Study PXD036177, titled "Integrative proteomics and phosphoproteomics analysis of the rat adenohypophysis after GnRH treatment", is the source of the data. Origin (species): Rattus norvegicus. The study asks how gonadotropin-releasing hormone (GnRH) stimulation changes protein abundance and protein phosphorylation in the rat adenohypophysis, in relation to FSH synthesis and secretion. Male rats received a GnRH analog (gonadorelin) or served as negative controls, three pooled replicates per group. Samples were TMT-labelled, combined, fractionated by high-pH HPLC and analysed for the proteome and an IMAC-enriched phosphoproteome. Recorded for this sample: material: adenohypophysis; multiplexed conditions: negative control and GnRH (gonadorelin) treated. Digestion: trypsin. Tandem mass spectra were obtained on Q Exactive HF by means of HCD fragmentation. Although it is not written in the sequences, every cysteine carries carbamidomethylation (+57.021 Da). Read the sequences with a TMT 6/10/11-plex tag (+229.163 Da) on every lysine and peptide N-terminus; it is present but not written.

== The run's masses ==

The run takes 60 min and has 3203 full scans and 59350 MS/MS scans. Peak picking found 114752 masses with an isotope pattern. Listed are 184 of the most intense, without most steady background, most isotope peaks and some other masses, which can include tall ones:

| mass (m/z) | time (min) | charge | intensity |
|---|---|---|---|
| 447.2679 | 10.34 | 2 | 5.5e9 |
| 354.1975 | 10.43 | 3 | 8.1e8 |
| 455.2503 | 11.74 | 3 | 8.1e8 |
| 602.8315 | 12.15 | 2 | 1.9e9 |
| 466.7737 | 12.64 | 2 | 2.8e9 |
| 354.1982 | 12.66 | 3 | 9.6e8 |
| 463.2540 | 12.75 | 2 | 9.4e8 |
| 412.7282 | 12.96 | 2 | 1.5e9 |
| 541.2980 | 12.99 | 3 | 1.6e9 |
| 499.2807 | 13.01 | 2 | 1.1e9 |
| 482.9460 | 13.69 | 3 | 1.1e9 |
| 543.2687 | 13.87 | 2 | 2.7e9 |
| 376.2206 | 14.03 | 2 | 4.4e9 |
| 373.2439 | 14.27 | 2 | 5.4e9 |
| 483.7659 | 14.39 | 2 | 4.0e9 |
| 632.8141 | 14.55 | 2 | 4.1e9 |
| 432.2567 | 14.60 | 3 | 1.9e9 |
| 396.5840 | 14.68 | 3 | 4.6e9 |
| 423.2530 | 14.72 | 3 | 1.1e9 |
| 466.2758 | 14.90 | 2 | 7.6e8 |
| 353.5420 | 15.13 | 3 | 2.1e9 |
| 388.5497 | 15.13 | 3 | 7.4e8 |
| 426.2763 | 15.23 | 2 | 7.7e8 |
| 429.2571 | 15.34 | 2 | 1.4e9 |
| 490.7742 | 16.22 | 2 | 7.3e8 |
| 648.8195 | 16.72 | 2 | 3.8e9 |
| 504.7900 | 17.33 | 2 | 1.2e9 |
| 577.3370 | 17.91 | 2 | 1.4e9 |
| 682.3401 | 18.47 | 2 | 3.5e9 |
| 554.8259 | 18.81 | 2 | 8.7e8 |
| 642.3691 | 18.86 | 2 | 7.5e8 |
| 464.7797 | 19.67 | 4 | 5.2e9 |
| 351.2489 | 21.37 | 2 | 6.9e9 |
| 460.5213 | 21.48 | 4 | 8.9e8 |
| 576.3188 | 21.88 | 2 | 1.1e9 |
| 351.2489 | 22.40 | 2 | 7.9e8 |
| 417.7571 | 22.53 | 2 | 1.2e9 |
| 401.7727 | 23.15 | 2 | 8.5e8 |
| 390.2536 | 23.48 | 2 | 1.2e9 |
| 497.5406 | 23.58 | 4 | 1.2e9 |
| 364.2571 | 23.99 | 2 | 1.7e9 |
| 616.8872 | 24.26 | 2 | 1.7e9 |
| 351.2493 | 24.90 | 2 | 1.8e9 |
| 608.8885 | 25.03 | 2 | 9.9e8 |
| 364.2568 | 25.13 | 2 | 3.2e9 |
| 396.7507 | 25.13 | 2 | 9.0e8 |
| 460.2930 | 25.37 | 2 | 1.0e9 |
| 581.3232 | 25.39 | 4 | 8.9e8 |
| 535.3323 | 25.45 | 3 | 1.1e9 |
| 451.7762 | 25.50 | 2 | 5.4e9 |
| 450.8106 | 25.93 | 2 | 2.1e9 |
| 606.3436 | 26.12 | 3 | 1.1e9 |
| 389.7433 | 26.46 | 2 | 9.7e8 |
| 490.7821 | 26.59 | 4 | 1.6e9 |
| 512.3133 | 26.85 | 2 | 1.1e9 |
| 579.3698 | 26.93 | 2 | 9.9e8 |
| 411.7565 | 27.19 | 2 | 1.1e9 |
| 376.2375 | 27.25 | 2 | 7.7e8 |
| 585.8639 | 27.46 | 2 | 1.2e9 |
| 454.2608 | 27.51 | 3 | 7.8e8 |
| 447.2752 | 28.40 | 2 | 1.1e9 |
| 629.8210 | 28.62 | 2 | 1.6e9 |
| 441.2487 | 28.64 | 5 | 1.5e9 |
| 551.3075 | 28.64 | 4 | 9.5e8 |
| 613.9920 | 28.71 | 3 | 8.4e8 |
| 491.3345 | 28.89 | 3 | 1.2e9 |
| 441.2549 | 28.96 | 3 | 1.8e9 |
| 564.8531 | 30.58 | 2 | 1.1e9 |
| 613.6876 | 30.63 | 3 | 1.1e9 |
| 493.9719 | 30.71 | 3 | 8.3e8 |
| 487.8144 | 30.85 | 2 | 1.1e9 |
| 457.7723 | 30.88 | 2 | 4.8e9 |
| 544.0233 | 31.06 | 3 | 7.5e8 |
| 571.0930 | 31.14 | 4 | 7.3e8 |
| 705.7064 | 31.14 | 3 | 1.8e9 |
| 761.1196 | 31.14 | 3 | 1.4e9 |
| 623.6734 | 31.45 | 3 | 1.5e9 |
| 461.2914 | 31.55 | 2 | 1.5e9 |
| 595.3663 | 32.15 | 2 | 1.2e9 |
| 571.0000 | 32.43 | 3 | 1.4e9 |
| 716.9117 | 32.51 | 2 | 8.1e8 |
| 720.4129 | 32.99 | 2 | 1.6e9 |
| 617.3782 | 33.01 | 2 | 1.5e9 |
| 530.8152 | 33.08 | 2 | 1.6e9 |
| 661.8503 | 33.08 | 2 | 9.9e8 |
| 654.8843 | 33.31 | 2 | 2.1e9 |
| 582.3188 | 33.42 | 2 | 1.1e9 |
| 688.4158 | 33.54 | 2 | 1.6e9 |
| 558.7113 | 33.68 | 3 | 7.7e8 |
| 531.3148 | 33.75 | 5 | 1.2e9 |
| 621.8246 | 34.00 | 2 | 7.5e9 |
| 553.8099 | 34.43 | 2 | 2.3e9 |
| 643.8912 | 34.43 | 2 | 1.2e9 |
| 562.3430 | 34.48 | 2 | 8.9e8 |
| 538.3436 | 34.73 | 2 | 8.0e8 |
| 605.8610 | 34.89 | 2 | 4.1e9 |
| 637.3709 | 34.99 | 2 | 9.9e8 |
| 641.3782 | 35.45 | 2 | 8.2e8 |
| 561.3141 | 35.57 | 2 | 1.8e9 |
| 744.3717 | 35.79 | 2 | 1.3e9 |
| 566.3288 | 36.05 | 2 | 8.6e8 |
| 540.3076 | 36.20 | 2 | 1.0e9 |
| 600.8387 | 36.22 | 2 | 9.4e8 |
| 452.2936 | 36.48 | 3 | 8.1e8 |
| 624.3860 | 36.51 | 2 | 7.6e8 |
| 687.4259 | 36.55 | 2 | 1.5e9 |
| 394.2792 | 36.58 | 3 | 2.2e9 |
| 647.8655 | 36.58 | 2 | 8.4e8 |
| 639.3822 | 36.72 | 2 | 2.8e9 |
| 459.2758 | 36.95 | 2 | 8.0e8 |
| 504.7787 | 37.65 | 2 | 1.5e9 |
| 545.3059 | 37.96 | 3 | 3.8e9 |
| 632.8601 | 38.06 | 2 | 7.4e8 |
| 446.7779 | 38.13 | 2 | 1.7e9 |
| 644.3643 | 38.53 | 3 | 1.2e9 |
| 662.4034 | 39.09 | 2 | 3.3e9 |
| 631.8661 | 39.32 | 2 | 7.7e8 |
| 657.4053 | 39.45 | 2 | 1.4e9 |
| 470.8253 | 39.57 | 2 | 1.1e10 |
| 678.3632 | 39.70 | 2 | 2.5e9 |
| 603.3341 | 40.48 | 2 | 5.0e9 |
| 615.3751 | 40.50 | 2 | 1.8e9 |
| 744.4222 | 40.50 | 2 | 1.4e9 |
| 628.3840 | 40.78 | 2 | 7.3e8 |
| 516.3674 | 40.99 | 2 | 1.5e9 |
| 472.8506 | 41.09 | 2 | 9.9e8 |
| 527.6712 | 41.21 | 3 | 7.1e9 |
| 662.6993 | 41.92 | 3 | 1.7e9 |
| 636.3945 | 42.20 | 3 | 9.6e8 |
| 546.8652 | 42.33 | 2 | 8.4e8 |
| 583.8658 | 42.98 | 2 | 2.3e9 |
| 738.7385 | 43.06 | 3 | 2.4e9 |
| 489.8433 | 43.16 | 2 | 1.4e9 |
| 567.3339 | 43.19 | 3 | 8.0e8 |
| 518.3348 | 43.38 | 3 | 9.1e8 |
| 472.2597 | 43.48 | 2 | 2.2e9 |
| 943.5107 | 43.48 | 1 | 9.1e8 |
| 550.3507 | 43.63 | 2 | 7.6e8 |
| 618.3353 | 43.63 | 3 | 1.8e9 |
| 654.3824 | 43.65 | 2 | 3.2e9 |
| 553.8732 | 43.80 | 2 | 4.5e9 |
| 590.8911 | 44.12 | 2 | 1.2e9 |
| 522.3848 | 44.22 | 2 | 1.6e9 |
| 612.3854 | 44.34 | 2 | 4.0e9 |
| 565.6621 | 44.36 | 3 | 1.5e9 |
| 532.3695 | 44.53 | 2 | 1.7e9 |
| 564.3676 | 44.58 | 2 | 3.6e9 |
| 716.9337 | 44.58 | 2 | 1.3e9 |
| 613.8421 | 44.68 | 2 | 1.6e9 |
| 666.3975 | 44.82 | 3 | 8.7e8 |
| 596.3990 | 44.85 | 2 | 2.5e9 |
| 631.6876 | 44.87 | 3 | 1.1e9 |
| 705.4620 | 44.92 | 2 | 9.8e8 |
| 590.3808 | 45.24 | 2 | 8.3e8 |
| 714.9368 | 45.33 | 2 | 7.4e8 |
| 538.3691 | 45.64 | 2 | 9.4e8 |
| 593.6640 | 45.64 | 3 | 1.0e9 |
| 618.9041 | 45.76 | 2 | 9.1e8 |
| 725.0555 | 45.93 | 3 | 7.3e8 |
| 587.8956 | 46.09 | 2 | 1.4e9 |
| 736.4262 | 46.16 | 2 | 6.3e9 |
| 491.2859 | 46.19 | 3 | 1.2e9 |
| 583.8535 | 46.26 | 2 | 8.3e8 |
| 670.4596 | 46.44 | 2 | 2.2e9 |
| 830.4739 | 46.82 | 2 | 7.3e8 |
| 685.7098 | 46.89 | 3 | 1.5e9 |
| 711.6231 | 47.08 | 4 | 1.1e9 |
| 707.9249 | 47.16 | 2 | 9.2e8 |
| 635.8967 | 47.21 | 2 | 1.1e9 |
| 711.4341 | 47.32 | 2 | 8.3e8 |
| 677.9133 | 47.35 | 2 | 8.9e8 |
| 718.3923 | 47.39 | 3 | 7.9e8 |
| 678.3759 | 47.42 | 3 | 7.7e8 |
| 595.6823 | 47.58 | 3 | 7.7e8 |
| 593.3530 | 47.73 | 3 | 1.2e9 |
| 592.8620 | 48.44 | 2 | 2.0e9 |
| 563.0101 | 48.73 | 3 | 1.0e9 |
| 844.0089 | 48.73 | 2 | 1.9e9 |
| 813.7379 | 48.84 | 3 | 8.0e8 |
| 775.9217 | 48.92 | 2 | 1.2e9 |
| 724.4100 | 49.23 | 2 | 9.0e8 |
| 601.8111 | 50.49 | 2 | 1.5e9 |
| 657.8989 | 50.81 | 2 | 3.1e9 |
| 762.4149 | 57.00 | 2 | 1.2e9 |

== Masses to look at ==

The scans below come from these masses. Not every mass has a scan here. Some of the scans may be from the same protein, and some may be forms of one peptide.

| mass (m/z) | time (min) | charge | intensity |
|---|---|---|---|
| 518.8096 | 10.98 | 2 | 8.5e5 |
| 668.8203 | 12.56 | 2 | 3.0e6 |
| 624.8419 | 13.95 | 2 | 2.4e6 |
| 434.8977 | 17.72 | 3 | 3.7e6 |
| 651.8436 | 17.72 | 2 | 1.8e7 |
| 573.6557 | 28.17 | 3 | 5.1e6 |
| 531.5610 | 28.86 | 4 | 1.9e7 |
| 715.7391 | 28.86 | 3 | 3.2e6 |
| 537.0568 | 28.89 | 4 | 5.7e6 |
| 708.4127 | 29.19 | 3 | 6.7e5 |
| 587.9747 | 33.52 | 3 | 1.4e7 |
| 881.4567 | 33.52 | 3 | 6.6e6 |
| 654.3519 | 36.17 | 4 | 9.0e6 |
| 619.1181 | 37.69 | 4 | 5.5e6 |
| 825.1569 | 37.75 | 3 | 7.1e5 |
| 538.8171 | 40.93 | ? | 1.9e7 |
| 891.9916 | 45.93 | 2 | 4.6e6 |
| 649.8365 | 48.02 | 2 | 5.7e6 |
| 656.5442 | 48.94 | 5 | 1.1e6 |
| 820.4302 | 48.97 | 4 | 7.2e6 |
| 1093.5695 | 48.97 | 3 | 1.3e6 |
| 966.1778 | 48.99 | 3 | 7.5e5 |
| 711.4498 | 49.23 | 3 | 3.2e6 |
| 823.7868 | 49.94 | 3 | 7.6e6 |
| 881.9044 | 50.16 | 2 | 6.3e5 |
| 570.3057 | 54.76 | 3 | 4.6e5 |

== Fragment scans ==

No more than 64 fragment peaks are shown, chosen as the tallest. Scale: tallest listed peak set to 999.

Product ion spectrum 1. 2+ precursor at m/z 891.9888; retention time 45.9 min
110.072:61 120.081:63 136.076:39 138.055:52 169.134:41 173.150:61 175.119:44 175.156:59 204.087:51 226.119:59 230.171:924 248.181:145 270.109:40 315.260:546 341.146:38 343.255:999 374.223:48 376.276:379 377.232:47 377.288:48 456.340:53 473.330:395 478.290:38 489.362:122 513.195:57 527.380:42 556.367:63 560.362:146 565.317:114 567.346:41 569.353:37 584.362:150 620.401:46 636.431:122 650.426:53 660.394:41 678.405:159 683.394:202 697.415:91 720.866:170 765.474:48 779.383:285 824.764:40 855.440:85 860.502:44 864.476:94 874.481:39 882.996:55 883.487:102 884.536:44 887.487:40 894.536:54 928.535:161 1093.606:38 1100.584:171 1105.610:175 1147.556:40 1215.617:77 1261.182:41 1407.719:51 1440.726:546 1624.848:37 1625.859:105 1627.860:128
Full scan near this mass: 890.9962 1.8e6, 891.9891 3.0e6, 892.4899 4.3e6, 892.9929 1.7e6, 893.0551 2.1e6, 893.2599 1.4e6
Best hit: IPQDGDYEFLK [high]
Peak assignments:
mz,ion
343.255,b1
230.171,whole tag
315.260,a1
1440.726,y10
376.276,y1
683.394,b4
1100.584,y7
720.866,y10++
928.535,y5
489.362,y2
636.431,y3
855.440,b6
1215.617,y8
120.081,imm. F
226.119,internal PQ
513.195,internal PQDGD
765.474,y4
1147.556,b8
136.076,imm. Y
341.146,internal PQD

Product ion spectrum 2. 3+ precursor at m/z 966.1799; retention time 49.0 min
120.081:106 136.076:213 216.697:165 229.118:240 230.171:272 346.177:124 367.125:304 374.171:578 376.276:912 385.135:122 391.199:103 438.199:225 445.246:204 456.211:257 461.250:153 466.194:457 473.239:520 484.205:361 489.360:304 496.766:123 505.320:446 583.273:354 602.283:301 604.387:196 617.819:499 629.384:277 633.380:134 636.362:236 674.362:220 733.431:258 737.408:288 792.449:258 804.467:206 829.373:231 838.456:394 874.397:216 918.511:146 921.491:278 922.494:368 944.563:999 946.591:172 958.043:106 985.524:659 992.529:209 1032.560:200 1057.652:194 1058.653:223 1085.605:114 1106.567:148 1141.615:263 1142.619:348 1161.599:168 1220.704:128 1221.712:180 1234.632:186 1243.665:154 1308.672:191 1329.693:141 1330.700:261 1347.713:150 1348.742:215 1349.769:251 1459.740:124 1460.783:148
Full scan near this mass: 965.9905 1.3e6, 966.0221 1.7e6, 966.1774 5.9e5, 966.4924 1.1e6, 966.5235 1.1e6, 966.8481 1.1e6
Best hit: GTQLYEANQLLQFENNAEDLK [high]
Peak assignments:
mz,ion
376.276,y1
489.360,y2
921.491,b6
629.384,b4
230.171,whole tag
1330.700,b10-NH3
792.449,b5
733.431,y4
136.076,imm. Y
992.529,b7
804.467,y5
1032.560,y7
604.387,y3
1308.672,y9
1234.632,b9
1161.599,y8
1347.713,b10
1460.783,b11
1106.567,b8
918.511,y6
1329.693,b10-H2O
120.081,imm. F

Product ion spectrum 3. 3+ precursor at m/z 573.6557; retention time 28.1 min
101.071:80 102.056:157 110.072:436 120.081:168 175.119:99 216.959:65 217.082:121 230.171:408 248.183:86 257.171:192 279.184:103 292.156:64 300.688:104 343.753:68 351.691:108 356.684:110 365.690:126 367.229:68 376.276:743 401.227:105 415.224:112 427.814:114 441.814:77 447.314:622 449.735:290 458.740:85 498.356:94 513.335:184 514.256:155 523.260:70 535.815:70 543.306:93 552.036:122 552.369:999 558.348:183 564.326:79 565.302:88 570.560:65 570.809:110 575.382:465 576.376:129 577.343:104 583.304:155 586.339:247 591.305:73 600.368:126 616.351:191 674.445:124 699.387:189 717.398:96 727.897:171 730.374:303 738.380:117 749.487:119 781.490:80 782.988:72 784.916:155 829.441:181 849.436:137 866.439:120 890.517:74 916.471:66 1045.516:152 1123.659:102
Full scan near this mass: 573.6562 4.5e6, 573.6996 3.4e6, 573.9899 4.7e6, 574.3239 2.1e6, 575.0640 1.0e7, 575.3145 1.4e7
Best hit: HESFVSEVQAK [high]
Peak assignments:
mz,ion
376.276,y1
447.314,y2
110.072,imm. H
230.171,whole tag
730.374,b4
449.735,b6-H2O++
558.348,y3-NH3
829.441,b5
120.081,imm. F
102.056,imm. E
583.304,b3
514.256,b7-H2O++
1045.516,b7
365.690,b4++
674.445,y4
217.082,internal ES
415.224,b5++
356.684,b4-H2O++
458.740,b6++
101.071,imm. Q
890.517,y6
523.260,b7++
367.229,b1
916.471,b6
292.156,b3++
Likely also present: ISADTHQFSVTER (3+, m/z 573.97): y1 175.119, b4 616.351, b5 717.398, y6 738.380, y7 866.439

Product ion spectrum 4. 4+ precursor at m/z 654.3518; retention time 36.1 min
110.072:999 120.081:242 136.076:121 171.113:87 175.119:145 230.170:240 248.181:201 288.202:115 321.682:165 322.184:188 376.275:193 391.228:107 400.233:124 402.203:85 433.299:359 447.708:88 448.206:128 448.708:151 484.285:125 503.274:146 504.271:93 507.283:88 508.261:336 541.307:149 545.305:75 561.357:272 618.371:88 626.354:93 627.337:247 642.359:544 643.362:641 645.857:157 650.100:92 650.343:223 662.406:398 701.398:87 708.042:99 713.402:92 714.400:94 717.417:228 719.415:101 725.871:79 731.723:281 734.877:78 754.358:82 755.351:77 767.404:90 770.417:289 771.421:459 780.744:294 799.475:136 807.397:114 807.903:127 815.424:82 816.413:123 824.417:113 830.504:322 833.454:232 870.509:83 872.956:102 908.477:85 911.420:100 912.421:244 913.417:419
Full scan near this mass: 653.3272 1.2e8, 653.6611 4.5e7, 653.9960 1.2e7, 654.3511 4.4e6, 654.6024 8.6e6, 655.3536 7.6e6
Best hit: LCLTLHNNEGSYLAHTQGK [high]
Peak assignments:
mz,ion
110.072,imm. H
662.406,y4
433.299,y2
830.504,b5
561.357,y3
230.170,whole tag
717.417,b4
376.275,y1
645.857,y10++
541.307,b7++
799.475,y5
807.903,b12-NH3++
484.285,b6++
400.233,y5++
816.413,b12++
136.076,imm. Y
807.397,b12-H2O++
824.417,y13++
391.228,y5-H2O++
872.956,b13++
650.100,precursor-NH3++++
767.404,y12++
908.477,b14++
870.509,y6
815.424,y13-H2O++
725.871,b11-H2O++
734.877,b11++

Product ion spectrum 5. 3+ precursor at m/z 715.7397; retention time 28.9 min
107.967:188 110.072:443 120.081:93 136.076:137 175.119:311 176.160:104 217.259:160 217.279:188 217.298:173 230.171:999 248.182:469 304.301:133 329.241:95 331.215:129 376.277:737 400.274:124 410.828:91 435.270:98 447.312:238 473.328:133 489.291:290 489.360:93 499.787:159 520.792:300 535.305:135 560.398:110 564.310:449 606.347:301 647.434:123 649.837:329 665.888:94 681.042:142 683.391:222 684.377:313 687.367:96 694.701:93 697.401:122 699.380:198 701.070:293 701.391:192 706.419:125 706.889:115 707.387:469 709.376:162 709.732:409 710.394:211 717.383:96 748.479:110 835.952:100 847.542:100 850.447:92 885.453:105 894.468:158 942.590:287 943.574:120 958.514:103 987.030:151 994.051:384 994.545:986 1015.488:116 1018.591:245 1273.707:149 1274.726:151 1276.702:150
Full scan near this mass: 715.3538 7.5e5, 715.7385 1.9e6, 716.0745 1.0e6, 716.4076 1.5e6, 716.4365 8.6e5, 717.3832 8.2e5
Best hit: KQSTDEEVTSLAK and a sodium ion in place of a proton (+21.982 Da), position not fixed by the fragments [fairly high]
Peak assignments:
mz,ion
230.171,whole tag
376.277,y1
564.310,y8++
709.732,precursor-H2O+++
649.837,b7++
1018.591,b5
447.312,y2
699.380,b8++
499.787,y7++
647.434,y4
560.398,y3
748.479,y5
885.453,b12++
847.542,y6

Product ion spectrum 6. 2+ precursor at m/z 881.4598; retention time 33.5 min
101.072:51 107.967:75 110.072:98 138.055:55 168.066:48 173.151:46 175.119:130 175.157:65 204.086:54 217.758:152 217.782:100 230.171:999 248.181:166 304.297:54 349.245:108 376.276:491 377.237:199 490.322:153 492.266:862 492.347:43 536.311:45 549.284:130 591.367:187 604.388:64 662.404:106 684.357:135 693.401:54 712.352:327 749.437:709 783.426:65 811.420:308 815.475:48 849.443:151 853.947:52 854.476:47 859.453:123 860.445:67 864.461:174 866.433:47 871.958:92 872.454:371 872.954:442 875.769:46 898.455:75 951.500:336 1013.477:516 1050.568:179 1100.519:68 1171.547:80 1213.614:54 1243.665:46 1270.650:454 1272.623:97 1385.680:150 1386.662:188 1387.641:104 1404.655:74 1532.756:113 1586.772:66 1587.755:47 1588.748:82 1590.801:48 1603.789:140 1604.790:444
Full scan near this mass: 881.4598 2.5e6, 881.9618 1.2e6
Best hit: FDGYVSDSATNK [high]
Peak assignments:
mz,ion
230.171,whole tag
492.266,b2
749.437,y5
1013.477,b7
376.276,y1
1270.650,y10
872.954,precursor-NH3++
872.454,precursor-H2O++
951.500,y7
712.352,b4
811.420,b5
377.237,b1
591.367,y3
1050.568,y8
864.461,y6
490.322,y2
1385.680,y11
684.357,a4
549.284,b3
349.245,a1
662.404,y4
1171.547,b9
898.455,b6
1100.519,b8
783.426,a5
1213.614,y9

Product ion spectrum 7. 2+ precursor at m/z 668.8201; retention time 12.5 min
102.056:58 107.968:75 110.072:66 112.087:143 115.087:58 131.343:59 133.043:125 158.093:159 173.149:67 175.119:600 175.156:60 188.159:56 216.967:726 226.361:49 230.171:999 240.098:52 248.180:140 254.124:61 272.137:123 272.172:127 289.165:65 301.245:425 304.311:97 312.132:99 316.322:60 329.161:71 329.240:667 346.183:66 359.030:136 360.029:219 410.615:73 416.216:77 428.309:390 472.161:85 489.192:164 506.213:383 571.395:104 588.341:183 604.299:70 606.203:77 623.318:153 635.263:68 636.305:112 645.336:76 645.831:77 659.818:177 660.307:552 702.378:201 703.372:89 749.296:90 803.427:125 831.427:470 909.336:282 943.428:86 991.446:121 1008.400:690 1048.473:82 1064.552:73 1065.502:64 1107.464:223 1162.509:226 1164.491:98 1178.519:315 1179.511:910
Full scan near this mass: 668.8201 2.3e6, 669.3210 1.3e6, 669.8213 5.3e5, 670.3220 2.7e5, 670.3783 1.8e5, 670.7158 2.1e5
Best hit: VVCNECGNR [high]
Peak assignments:
mz,ion
230.171,whole tag
1008.400,y8
329.240,b1
175.119,y1
660.307,precursor-NH3++
831.427,b5
301.245,a1
428.309,b2
506.213,y4
909.336,y7
1162.509,b8
702.378,b4
588.341,b3
659.818,precursor-H2O++
489.192,y4-NH3
158.093,y1-NH3
112.087,imm. R-NH3
133.043,imm. C(cam)
803.427,a5
272.137,y2-NH3
991.446,b6
749.296,y6
1048.473,b7
329.161,y3-NH3
635.263,y5
346.183,y3
289.165,y2
102.056,imm. E

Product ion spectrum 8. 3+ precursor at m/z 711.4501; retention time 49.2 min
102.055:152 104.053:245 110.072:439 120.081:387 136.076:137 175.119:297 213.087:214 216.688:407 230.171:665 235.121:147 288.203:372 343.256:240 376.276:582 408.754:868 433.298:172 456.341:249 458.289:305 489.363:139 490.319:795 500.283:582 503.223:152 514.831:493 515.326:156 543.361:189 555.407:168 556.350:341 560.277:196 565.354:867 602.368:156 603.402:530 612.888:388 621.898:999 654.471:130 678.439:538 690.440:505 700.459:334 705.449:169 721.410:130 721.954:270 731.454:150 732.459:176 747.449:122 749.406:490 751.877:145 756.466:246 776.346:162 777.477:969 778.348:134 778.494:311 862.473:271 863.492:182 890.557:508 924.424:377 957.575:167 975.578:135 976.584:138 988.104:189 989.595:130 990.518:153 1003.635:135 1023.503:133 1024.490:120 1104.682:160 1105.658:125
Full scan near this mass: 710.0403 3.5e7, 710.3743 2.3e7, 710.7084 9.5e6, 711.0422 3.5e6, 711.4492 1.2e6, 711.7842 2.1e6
Best hit: KNDVLTLLSSINK [high]
Peak assignments:
mz,ion
621.898,b7++
777.477,y5
408.754,b3++
565.354,b6++
490.319,y2
230.171,whole tag
376.276,y1
678.439,b8++
603.402,y3
890.557,y6
690.440,y4
514.831,b5++
612.888,b7-H2O++
556.350,b6-H2O++
458.289,b4++
721.954,b9++
756.466,b10-H2O++
705.449,precursor-H2O+++
1104.682,y8
1003.635,y7

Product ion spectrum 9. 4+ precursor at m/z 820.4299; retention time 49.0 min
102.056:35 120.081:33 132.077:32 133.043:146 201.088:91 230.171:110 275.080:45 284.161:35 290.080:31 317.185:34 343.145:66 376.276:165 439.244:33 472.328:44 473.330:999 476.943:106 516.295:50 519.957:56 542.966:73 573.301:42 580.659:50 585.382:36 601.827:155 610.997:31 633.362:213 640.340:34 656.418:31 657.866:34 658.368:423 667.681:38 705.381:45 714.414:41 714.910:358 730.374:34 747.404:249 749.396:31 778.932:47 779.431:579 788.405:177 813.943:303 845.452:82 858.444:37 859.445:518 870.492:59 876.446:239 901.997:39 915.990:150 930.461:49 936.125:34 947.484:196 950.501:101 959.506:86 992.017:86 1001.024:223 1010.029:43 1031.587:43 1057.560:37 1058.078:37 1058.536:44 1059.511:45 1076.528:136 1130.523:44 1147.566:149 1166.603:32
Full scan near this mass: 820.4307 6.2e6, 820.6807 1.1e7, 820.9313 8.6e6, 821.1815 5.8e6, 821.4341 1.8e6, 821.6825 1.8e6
Best hit: KAEEDGNLLECISTLAEAENCPK [high]
Peak assignments:
mz,ion
473.330,y2
779.431,b10++
859.445,b11++
658.368,b8++
714.910,b9++
747.404,y4
876.446,y5
1001.024,b14-H2O++
633.362,y3
947.484,y6
376.276,y1
601.827,b7++
915.990,b12++
1147.566,y8
133.043,imm. C(cam)
1076.528,y7
230.171,whole tag
950.501,b13-H2O++
201.088,internal AE
959.506,b13++
516.295,b5++
930.461,y6-NH3
275.080,internal NC
1010.029,b14++
1031.587,b5
858.444,y5-H2O
1057.560,b15-H2O++
102.056,imm. E
730.374,y4-NH3
317.185,y3++
1166.603,b17++
290.080,internal EC

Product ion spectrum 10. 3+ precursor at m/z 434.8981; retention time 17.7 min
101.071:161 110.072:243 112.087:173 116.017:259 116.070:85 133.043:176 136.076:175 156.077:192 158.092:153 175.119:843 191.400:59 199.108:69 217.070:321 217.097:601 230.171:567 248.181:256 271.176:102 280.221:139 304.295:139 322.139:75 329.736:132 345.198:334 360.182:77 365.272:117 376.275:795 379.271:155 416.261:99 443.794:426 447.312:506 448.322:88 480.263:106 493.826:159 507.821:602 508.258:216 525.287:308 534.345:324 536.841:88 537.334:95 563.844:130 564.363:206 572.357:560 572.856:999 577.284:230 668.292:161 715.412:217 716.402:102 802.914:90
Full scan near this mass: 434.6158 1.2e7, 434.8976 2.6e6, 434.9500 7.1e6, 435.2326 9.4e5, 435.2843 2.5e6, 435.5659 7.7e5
Best hit: DYCTSAK [high]
Peak assignments:
mz,ion
376.275,y1
230.171,whole tag
447.312,y2
345.198,b1
534.345,y3
508.258,b2
133.043,imm. C(cam)
136.076,imm. Y
668.292,b3
480.263,a2

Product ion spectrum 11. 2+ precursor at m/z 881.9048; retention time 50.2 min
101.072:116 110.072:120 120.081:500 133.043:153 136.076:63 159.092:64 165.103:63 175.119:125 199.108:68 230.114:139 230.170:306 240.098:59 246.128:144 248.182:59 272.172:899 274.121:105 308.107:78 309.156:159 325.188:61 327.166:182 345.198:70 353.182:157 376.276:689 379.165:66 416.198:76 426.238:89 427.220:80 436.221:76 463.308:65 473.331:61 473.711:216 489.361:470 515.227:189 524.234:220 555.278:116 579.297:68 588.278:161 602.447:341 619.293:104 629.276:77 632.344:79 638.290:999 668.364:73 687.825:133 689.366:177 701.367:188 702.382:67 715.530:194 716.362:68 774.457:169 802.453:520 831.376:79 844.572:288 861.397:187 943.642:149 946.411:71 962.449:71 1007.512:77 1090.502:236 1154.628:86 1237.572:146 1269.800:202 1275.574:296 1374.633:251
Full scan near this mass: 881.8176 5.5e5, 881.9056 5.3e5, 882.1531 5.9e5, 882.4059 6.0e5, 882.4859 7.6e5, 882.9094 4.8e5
Best hit: QDDLCTQFFCLS [fairly high]; or DQDLCTQFFCLS [very low]
Two adjacent residues could be the other way round.
Peak assignments, taking the likeliest candidate:
mz,ion
120.081,imm. F
230.170,whole tag
1090.502,b7
701.367,b4
861.397,b5
588.278,b3
133.043,imm. C(cam)
1237.572,b8
101.072,imm. Q
962.449,b6
379.165,y3
Likely also present: DFSHDDTLDVPTQVELLIK (3+, m/z 881.82): y1 376.276, y2 489.361, b3 579.297, y3 602.447, y4 715.530, y5 844.572, y6 943.642, b6 946.411, y9 1269.800, b9 1275.574, b10 1374.633

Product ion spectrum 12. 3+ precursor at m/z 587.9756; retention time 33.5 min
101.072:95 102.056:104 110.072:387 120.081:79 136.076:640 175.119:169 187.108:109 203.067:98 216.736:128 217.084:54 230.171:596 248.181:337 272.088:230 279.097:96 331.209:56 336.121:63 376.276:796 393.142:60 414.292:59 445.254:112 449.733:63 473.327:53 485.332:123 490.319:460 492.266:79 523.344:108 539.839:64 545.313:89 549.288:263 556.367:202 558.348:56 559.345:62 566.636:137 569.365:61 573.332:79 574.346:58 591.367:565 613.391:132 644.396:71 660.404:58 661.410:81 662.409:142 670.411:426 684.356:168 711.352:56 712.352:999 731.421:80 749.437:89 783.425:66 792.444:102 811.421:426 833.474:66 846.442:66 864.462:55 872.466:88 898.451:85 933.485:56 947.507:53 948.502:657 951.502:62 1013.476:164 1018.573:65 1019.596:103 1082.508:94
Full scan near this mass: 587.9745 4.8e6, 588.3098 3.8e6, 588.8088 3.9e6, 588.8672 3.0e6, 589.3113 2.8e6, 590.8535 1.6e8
The same neutral mass as scan 6, in a different charge state and at about the same time. Recurring here: scan 6's b7, y1, y2, y3, y4, y5, y6 and y7.
Best hit: FDGYVSDSATNK [high]
Peak assignments:
mz,ion
712.352,b4
376.276,y1
136.076,imm. Y
230.171,whole tag
591.367,y3
490.319,y2
811.421,b5
549.288,b3
684.356,a4
1013.476,b7
662.409,y4
187.108,internal VS
203.067,internal SD
1082.508,b8-H2O
749.437,y5
898.451,b6
731.421,y5-H2O
120.081,imm. F
492.266,b2
644.396,y4-H2O
783.425,a5
336.121,internal DGY
951.502,y7
574.346,y3-NH3
933.485,y7-H2O
864.462,y6

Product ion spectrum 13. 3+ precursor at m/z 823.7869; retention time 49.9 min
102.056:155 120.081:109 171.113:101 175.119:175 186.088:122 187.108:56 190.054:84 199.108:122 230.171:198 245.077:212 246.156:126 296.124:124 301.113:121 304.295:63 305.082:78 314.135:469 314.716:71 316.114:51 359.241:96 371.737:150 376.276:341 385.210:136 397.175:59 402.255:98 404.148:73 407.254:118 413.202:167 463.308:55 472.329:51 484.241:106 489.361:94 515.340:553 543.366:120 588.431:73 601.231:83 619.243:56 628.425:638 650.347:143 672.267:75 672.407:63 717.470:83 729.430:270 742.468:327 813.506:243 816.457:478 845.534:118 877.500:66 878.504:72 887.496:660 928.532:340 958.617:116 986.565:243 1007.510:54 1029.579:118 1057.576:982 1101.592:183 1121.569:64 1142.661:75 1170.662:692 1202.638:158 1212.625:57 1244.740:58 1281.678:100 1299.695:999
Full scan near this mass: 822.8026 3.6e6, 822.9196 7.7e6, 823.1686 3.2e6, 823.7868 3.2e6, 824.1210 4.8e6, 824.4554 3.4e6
Best hit: TALINADELPTDVASGEALLAR [high]
Peak assignments:
mz,ion
1299.695,y13
1057.576,b8
1170.662,b9
887.496,y9
628.425,b4
515.340,b3
816.457,y8
314.135,internal PTD
928.532,b7
742.468,b5
729.430,y7
986.565,y10
813.506,b6
245.077,internal DE
230.171,whole tag
1101.592,y11
175.119,y1
413.202,internal PTDV
1202.638,y12
102.056,imm. E
650.347,y13++
246.156,y2
296.124,internal PTD-H2O
186.088,internal NA
199.108,internal PT
301.113,internal NAD
543.366,y5
1029.579,a8
484.241,internal PTDVA
171.113,internal VA
1281.678,y13-H2O
402.255,b2
359.241,y3
1142.661,a9
672.407,y6
316.114,internal ADE
472.329,y4

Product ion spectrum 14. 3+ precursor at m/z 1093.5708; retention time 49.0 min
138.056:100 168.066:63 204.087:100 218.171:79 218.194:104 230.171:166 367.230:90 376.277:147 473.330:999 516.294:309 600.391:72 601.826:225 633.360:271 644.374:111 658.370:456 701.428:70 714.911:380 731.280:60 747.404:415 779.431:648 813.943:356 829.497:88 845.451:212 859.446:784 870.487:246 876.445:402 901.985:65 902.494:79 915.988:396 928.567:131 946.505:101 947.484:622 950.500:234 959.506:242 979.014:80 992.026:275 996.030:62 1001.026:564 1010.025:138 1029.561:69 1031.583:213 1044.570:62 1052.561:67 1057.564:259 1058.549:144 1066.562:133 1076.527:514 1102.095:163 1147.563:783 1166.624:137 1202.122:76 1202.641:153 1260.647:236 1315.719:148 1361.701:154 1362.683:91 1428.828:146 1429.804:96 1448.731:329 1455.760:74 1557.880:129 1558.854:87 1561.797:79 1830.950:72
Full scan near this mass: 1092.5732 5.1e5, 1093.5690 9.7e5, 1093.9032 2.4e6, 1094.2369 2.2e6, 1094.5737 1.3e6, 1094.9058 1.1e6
The same neutral mass as scan 9, at another charge and at about the same time. The peaks in common include scan 9's y1, y2, y3, y4, y5, y6, y7 and y8.
Best hit: KAEEDGNLLECISTLAEAENCPK [high]
Peak assignments:
mz,ion
473.330,y2
859.446,b11++
1147.563,y8
779.431,b10++
947.484,y6
1001.026,b14-H2O++
1076.527,y7
658.370,b8++
747.404,y4
876.445,y5
915.988,b12++
714.911,b9++
1448.731,y11
516.294,b5++
633.360,y3
1057.564,b15-H2O++
959.506,b13++
1260.647,y9
950.500,b13-H2O++
601.826,b7++
1031.583,b5
230.171,whole tag
1102.095,b16++
1361.701,y10
1202.641,b7
1315.719,b8
376.277,y1
1010.025,b14++
1066.562,b15++
1202.122,b18++

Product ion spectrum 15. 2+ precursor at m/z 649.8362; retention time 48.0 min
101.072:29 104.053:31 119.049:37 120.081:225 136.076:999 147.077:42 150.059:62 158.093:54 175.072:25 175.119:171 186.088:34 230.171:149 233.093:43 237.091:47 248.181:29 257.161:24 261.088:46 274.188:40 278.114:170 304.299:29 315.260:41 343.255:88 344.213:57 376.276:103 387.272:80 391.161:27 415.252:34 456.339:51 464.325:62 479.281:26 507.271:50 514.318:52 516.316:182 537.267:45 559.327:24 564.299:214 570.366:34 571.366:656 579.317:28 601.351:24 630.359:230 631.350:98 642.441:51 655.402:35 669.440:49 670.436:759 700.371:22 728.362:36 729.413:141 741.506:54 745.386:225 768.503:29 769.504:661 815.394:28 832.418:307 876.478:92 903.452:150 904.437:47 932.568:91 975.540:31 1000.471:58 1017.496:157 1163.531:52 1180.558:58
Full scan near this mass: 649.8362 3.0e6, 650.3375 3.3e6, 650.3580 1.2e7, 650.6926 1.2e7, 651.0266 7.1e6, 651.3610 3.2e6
Best hit: NAVSQFVSSM [fairly high]
Peak assignments:
mz,ion
120.081,imm. F
230.171,whole tag
729.413,b5
876.478,b6
150.059,y1
344.213,b1
514.318,b3
237.091,y2
415.252,b2
104.053,imm. M
975.540,b7
101.072,imm. Q
601.351,b4

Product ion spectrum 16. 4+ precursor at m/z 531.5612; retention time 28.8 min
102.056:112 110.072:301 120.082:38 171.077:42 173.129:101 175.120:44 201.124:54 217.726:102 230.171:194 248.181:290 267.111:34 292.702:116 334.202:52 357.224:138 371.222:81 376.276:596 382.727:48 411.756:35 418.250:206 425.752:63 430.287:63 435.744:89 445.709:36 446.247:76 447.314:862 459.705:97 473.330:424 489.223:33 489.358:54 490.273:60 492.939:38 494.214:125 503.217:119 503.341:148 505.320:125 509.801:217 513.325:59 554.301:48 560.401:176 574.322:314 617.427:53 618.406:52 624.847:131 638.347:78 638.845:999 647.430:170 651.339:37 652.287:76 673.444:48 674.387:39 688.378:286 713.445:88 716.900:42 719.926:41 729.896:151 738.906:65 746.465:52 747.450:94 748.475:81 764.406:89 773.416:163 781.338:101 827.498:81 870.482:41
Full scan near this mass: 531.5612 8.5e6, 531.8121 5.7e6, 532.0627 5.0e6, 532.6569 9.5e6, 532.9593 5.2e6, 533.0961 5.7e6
Relative to scan 5, the neutral mass is about 21.98 Da lighter. The peaks in common include that scan's y1, y2, y3, y4 and y5. Moved by the same mass, divided by the ion's charge: that scan's b7++ to 638.845, b8++ to 688.378.
Best hit: KQSTDEEVTSLAK [high]
Peak assignments:
mz,ion
638.845,b7++
447.314,y2
376.276,y1
574.322,b6++
688.378,b8++
509.801,b5++
230.171,whole tag
560.401,y3
647.430,y4
773.416,b10-H2O++
729.896,b9-H2O++
102.056,imm. E
173.129,internal VT-CO
748.475,y5
738.906,b9++
430.287,y2-NH3
201.124,internal VT

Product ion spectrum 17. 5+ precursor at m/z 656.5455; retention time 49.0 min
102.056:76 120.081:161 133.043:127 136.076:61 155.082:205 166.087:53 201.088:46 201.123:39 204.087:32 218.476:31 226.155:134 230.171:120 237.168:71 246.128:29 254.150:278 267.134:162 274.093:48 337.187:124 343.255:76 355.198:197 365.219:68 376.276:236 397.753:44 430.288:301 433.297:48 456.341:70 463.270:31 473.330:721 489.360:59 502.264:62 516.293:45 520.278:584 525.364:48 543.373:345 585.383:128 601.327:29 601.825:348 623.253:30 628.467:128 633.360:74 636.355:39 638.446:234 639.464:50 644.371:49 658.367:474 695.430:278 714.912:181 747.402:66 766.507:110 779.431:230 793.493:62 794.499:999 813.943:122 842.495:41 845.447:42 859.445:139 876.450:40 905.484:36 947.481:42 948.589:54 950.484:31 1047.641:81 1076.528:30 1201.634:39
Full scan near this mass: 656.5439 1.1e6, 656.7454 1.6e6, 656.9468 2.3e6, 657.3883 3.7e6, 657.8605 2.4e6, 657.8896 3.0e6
The same neutral mass as scan 14, at another charge and at about the same time. Shared peaks include scan 14's b11++, y1, y2, y3, y4, y5, y6 and y7.
Best hit: KAEEDGNLLECISTLAEAENCPK [high]
Peak assignments:
mz,ion
473.330,y2
658.367,b8++
601.825,b7++
376.276,y1
779.431,b10++
714.912,b9++
859.445,b11++
133.043,imm. C(cam)
230.171,whole tag
102.056,imm. E
633.360,y3
237.168,y2++
747.402,y4
516.293,b5++
947.481,y6
876.450,y5
1076.528,y7

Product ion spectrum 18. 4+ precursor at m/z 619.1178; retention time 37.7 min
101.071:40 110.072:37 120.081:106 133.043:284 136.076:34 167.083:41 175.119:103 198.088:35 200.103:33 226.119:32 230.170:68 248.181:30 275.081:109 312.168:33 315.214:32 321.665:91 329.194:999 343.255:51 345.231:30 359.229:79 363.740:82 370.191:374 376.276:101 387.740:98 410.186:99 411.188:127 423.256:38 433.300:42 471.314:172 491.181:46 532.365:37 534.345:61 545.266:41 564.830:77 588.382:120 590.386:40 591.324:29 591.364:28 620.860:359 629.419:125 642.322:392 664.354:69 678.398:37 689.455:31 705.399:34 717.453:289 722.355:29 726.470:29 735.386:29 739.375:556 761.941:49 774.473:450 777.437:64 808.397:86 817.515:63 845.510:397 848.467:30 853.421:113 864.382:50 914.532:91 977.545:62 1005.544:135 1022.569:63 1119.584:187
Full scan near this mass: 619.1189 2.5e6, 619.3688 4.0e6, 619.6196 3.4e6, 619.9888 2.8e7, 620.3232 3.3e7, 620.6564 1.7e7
Best hit: M(ox)EKPPAPPSLPAGPPGVK [fairly high]
Peak assignments:
mz,ion
629.419,y4
376.276,y1
363.740,y5++
564.830,b6++
230.170,whole tag
761.941,b10++
423.256,b3-H2O++
532.365,y3
705.399,b9++
315.214,y4++
726.470,y5
Likely also present: IQFVGACNPPTDPGR (3+, m/z 619.99): y1 175.119, y3 329.194, b2 471.314, y5 545.266, y6 642.322, b4 717.453, y7 739.375, b5 774.473, b6 845.510, y8 853.421, b7 1005.544, b8 1119.584

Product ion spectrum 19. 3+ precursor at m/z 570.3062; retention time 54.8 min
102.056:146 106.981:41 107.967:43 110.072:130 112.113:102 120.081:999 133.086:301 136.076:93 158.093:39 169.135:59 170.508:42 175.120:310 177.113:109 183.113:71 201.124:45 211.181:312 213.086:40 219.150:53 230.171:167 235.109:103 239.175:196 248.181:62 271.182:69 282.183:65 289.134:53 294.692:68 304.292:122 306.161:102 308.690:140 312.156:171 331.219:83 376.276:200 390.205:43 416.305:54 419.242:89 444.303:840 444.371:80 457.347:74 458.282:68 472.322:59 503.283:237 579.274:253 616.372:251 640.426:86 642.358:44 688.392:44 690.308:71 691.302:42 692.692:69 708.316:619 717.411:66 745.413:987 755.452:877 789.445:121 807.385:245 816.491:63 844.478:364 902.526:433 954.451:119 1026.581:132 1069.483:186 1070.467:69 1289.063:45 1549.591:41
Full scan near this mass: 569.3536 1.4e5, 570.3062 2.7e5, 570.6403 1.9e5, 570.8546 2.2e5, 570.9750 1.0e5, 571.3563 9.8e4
Best hit: TLPVDFVECLMR [high]
Peak assignments:
mz,ion
120.081,imm. F
755.452,b5
444.303,b2
708.316,y5
902.526,b6
175.120,y1
579.274,y4
807.385,y6
1069.483,y8
312.156,internal PVD
230.171,whole tag
102.056,imm. E
954.451,y7
306.161,y2
419.242,y3
640.426,b4
331.219,b1
690.308,y5-H2O
416.305,a2
289.134,y2-NH3
691.302,y5-NH3
158.093,y1-NH3

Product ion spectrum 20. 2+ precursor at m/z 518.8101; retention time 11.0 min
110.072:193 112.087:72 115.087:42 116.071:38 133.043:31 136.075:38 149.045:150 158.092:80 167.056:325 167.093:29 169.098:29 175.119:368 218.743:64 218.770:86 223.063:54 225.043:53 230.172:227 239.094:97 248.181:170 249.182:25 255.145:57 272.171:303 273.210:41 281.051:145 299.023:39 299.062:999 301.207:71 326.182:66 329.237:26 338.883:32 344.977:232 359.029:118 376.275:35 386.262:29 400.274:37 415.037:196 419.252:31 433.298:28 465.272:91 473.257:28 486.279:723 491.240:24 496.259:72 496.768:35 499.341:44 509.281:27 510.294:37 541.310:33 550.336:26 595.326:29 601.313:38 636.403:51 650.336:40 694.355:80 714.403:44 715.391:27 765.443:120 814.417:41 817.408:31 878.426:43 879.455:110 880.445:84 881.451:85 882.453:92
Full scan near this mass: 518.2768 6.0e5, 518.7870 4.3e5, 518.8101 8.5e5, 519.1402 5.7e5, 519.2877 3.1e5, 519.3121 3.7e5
Best hit: AVVHEPR [fairly high]
Peak assignments:
mz,ion
175.119,y1
272.171,y2
230.172,whole tag
110.072,imm. H
765.443,b5
158.092,y1-NH3
112.087,imm. R-NH3
301.207,b1
255.145,y2-NH3
636.403,b4
499.341,b3
273.210,a1
400.274,b2
510.294,precursor-NH3++

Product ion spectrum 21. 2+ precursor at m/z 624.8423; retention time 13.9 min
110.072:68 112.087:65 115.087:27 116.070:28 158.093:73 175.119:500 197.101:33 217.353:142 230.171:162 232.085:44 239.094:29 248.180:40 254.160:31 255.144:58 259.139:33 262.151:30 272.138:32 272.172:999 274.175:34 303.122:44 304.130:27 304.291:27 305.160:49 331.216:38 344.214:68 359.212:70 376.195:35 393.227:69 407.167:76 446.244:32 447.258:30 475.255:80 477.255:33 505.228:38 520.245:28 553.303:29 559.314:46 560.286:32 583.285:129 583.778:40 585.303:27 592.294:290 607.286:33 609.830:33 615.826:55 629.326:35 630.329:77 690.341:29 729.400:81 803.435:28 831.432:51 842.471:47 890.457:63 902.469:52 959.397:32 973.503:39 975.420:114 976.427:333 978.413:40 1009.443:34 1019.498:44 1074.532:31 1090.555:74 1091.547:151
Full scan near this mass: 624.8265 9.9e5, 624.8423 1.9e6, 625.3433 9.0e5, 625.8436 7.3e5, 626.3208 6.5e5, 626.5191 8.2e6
Best hit: ESLSGQAATR [high]
Peak assignments:
mz,ion
175.119,y1
158.093,y1-NH3
359.212,b1
112.087,imm. R-NH3
890.457,y9
615.826,precursor-H2O++
902.469,b7
831.432,b6
559.314,b3
973.503,b8
331.216,a1
259.139,y2-NH3
446.244,b2
1074.532,b9
690.341,y7
803.435,y8
585.303,y6-H2O

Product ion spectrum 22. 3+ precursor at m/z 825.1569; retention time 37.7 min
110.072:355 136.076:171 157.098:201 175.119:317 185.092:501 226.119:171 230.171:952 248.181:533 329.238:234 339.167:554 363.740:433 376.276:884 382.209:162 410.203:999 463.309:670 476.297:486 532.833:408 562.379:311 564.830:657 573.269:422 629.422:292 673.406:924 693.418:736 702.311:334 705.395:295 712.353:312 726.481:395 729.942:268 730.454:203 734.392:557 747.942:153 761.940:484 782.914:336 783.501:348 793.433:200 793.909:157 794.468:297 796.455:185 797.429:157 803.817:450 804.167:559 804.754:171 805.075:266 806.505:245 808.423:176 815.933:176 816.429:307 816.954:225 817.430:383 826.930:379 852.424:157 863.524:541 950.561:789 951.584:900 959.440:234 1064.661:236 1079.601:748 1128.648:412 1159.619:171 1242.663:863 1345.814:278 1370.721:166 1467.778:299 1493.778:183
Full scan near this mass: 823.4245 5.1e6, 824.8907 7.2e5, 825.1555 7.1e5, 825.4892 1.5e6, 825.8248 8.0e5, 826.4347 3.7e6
The same neutral mass as scan 18, at another charge and at about the same time. The peaks in common include that scan's b6++, b9++, b10++, y1, y4, y5 and y5++.
Best hit: M(ox)EKPPAPPSLPAGPPGVK [fairly high]
Peak assignments:
mz,ion
230.171,whole tag
673.406,y12++
951.584,y8
376.276,y1
564.830,b6++
476.297,y8++
761.940,b10++
803.817,precursor-CH4SO+++
363.740,y5++
1128.648,b6
532.833,y9++
726.481,y5
783.501,y6
705.395,b9++
629.422,y4
1345.814,y12
1064.661,y9
226.119,internal PAG

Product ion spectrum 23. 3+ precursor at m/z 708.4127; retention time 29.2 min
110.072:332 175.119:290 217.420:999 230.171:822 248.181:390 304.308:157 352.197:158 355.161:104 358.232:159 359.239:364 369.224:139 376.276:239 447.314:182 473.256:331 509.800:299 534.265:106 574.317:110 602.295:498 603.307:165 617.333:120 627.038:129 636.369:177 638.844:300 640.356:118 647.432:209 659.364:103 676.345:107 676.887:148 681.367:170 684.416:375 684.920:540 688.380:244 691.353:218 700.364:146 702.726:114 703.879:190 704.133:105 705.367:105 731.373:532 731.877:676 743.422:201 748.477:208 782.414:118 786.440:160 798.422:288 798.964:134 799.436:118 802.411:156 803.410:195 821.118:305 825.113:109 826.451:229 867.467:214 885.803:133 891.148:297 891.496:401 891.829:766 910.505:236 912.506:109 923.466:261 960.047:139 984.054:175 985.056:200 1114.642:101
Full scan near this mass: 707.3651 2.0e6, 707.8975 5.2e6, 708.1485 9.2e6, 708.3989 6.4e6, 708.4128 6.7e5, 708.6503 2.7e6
Same neutral mass as scan 16, in a different charge state and at about the same time. Shared peaks include that scan's b5++, b6++, b7++, b8++, y1, y2, y4 and y5.
Best hit: KQSTDEEVTSLAK [fairly high]
Peak assignments:
mz,ion
230.171,whole tag
638.844,b7++
509.800,b5++
688.380,b8++
376.276,y1
647.432,y4
748.477,y5
447.314,y2
782.414,b10++
574.317,b6++
Likely also present: QDEPVIVKPMPGRPNTQNPPR (4+, m/z 707.90): y1 175.119, y3 369.224, b2 473.256, b3 602.295, b5 798.422, y8 923.466

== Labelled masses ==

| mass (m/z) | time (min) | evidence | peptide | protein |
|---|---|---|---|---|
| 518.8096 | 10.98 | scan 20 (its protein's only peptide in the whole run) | AVVHEPR | Klf13 (rests on one peptide) |
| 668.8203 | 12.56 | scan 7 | VVCNECGNR | Tcea1 (or a close relative) |
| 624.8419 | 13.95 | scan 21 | ESLSGQAATR | Uqcrfs1 |
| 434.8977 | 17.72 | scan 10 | DYCTSAK | Gps1 |
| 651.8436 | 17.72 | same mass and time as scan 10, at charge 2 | DYCTSAK | Gps1 |
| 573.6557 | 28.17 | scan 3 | HESFVSEVQAK | Spta1 |
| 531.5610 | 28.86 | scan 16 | KQSTDEEVTSLAK | Tcea1 |
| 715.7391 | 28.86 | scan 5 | KQSTDEEVTSLAK with a sodium ion in place of a proton (+21.982 Da) (unlocalised) | Tcea1 |
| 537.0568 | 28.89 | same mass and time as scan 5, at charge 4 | KQSTDEEVTSLAK with a sodium ion in place of a proton (+21.982 Da); the site is not settled | Tcea1 |
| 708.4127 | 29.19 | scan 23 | KQSTDEEVTSLAK | Tcea1 |
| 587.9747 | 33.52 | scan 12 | FDGYVSDSATNK | Slc27a1 |
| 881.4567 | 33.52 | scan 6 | FDGYVSDSATNK | Slc27a1 |
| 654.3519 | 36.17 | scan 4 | LCLTLHNNEGSYLAHTQGK | Sf3a2 |
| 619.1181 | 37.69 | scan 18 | M(ox)EKPPAPPSLPAGPPGVK | Sf3a2 |
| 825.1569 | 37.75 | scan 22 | M(ox)EKPPAPPSLPAGPPGVK | Sf3a2 |
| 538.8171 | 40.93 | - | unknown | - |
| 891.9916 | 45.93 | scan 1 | IPQDGDYEFLK | Stk4 |
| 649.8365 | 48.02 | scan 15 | NAVSQFVSSM | Uqcrfs1 |
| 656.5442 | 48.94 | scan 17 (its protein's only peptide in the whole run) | KAEEDGNLLECISTLAEAENCPK | Pnma8b (rests on one peptide) |
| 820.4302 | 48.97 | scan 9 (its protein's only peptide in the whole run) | KAEEDGNLLECISTLAEAENCPK | Pnma8b (rests on one peptide) |
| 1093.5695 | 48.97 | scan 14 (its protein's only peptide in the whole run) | KAEEDGNLLECISTLAEAENCPK | Pnma8b (rests on one peptide) |
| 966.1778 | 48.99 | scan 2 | GTQLYEANQLLQFENNAEDLK | Spta1 |
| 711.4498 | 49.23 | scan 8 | KNDVLTLLSSINK | Spta1 |
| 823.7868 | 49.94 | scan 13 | TALINADELPTDVASGEALLAR | Spta1 |
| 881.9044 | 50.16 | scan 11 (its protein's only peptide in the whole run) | QDDLCTQFFCLS | Noc4l (rests on one peptide) |
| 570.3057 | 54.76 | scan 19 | TLPVDFVECLMR | Fmnl2 |

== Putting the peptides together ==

- Scans 2, 3, 8 and 13: 4 peptides of Spectrin alpha chain, erythrocytic 1 (Spta1, D4A678). These scans cover residues 92-102, 388-409, 678-698 and 998-1010 of its 2415 residues.
- Scans 4, 18 and 22: 2 peptides of Splicing factor 3A subunit 2 (Sf3a2, Q6AXT8). These scans cover residues 58-76 and 214-231 of its 471 residues.
- Scans 5, 7, 16 and 23: 2 peptides of Transcription elongation factor A protein 1 (Tcea1, Q4KLL0). These scans cover residues 55-67 and 289-297 of its 301 residues. 1 of the peptides could also come from a close relative.
- Scans 15 and 21: 2 peptides of Cytochrome b-c1 complex subunit Rieske, mitochondrial (Uqcrfs1, P20788). These scans cover residues 53-62 and 131-140 of its 274 residues.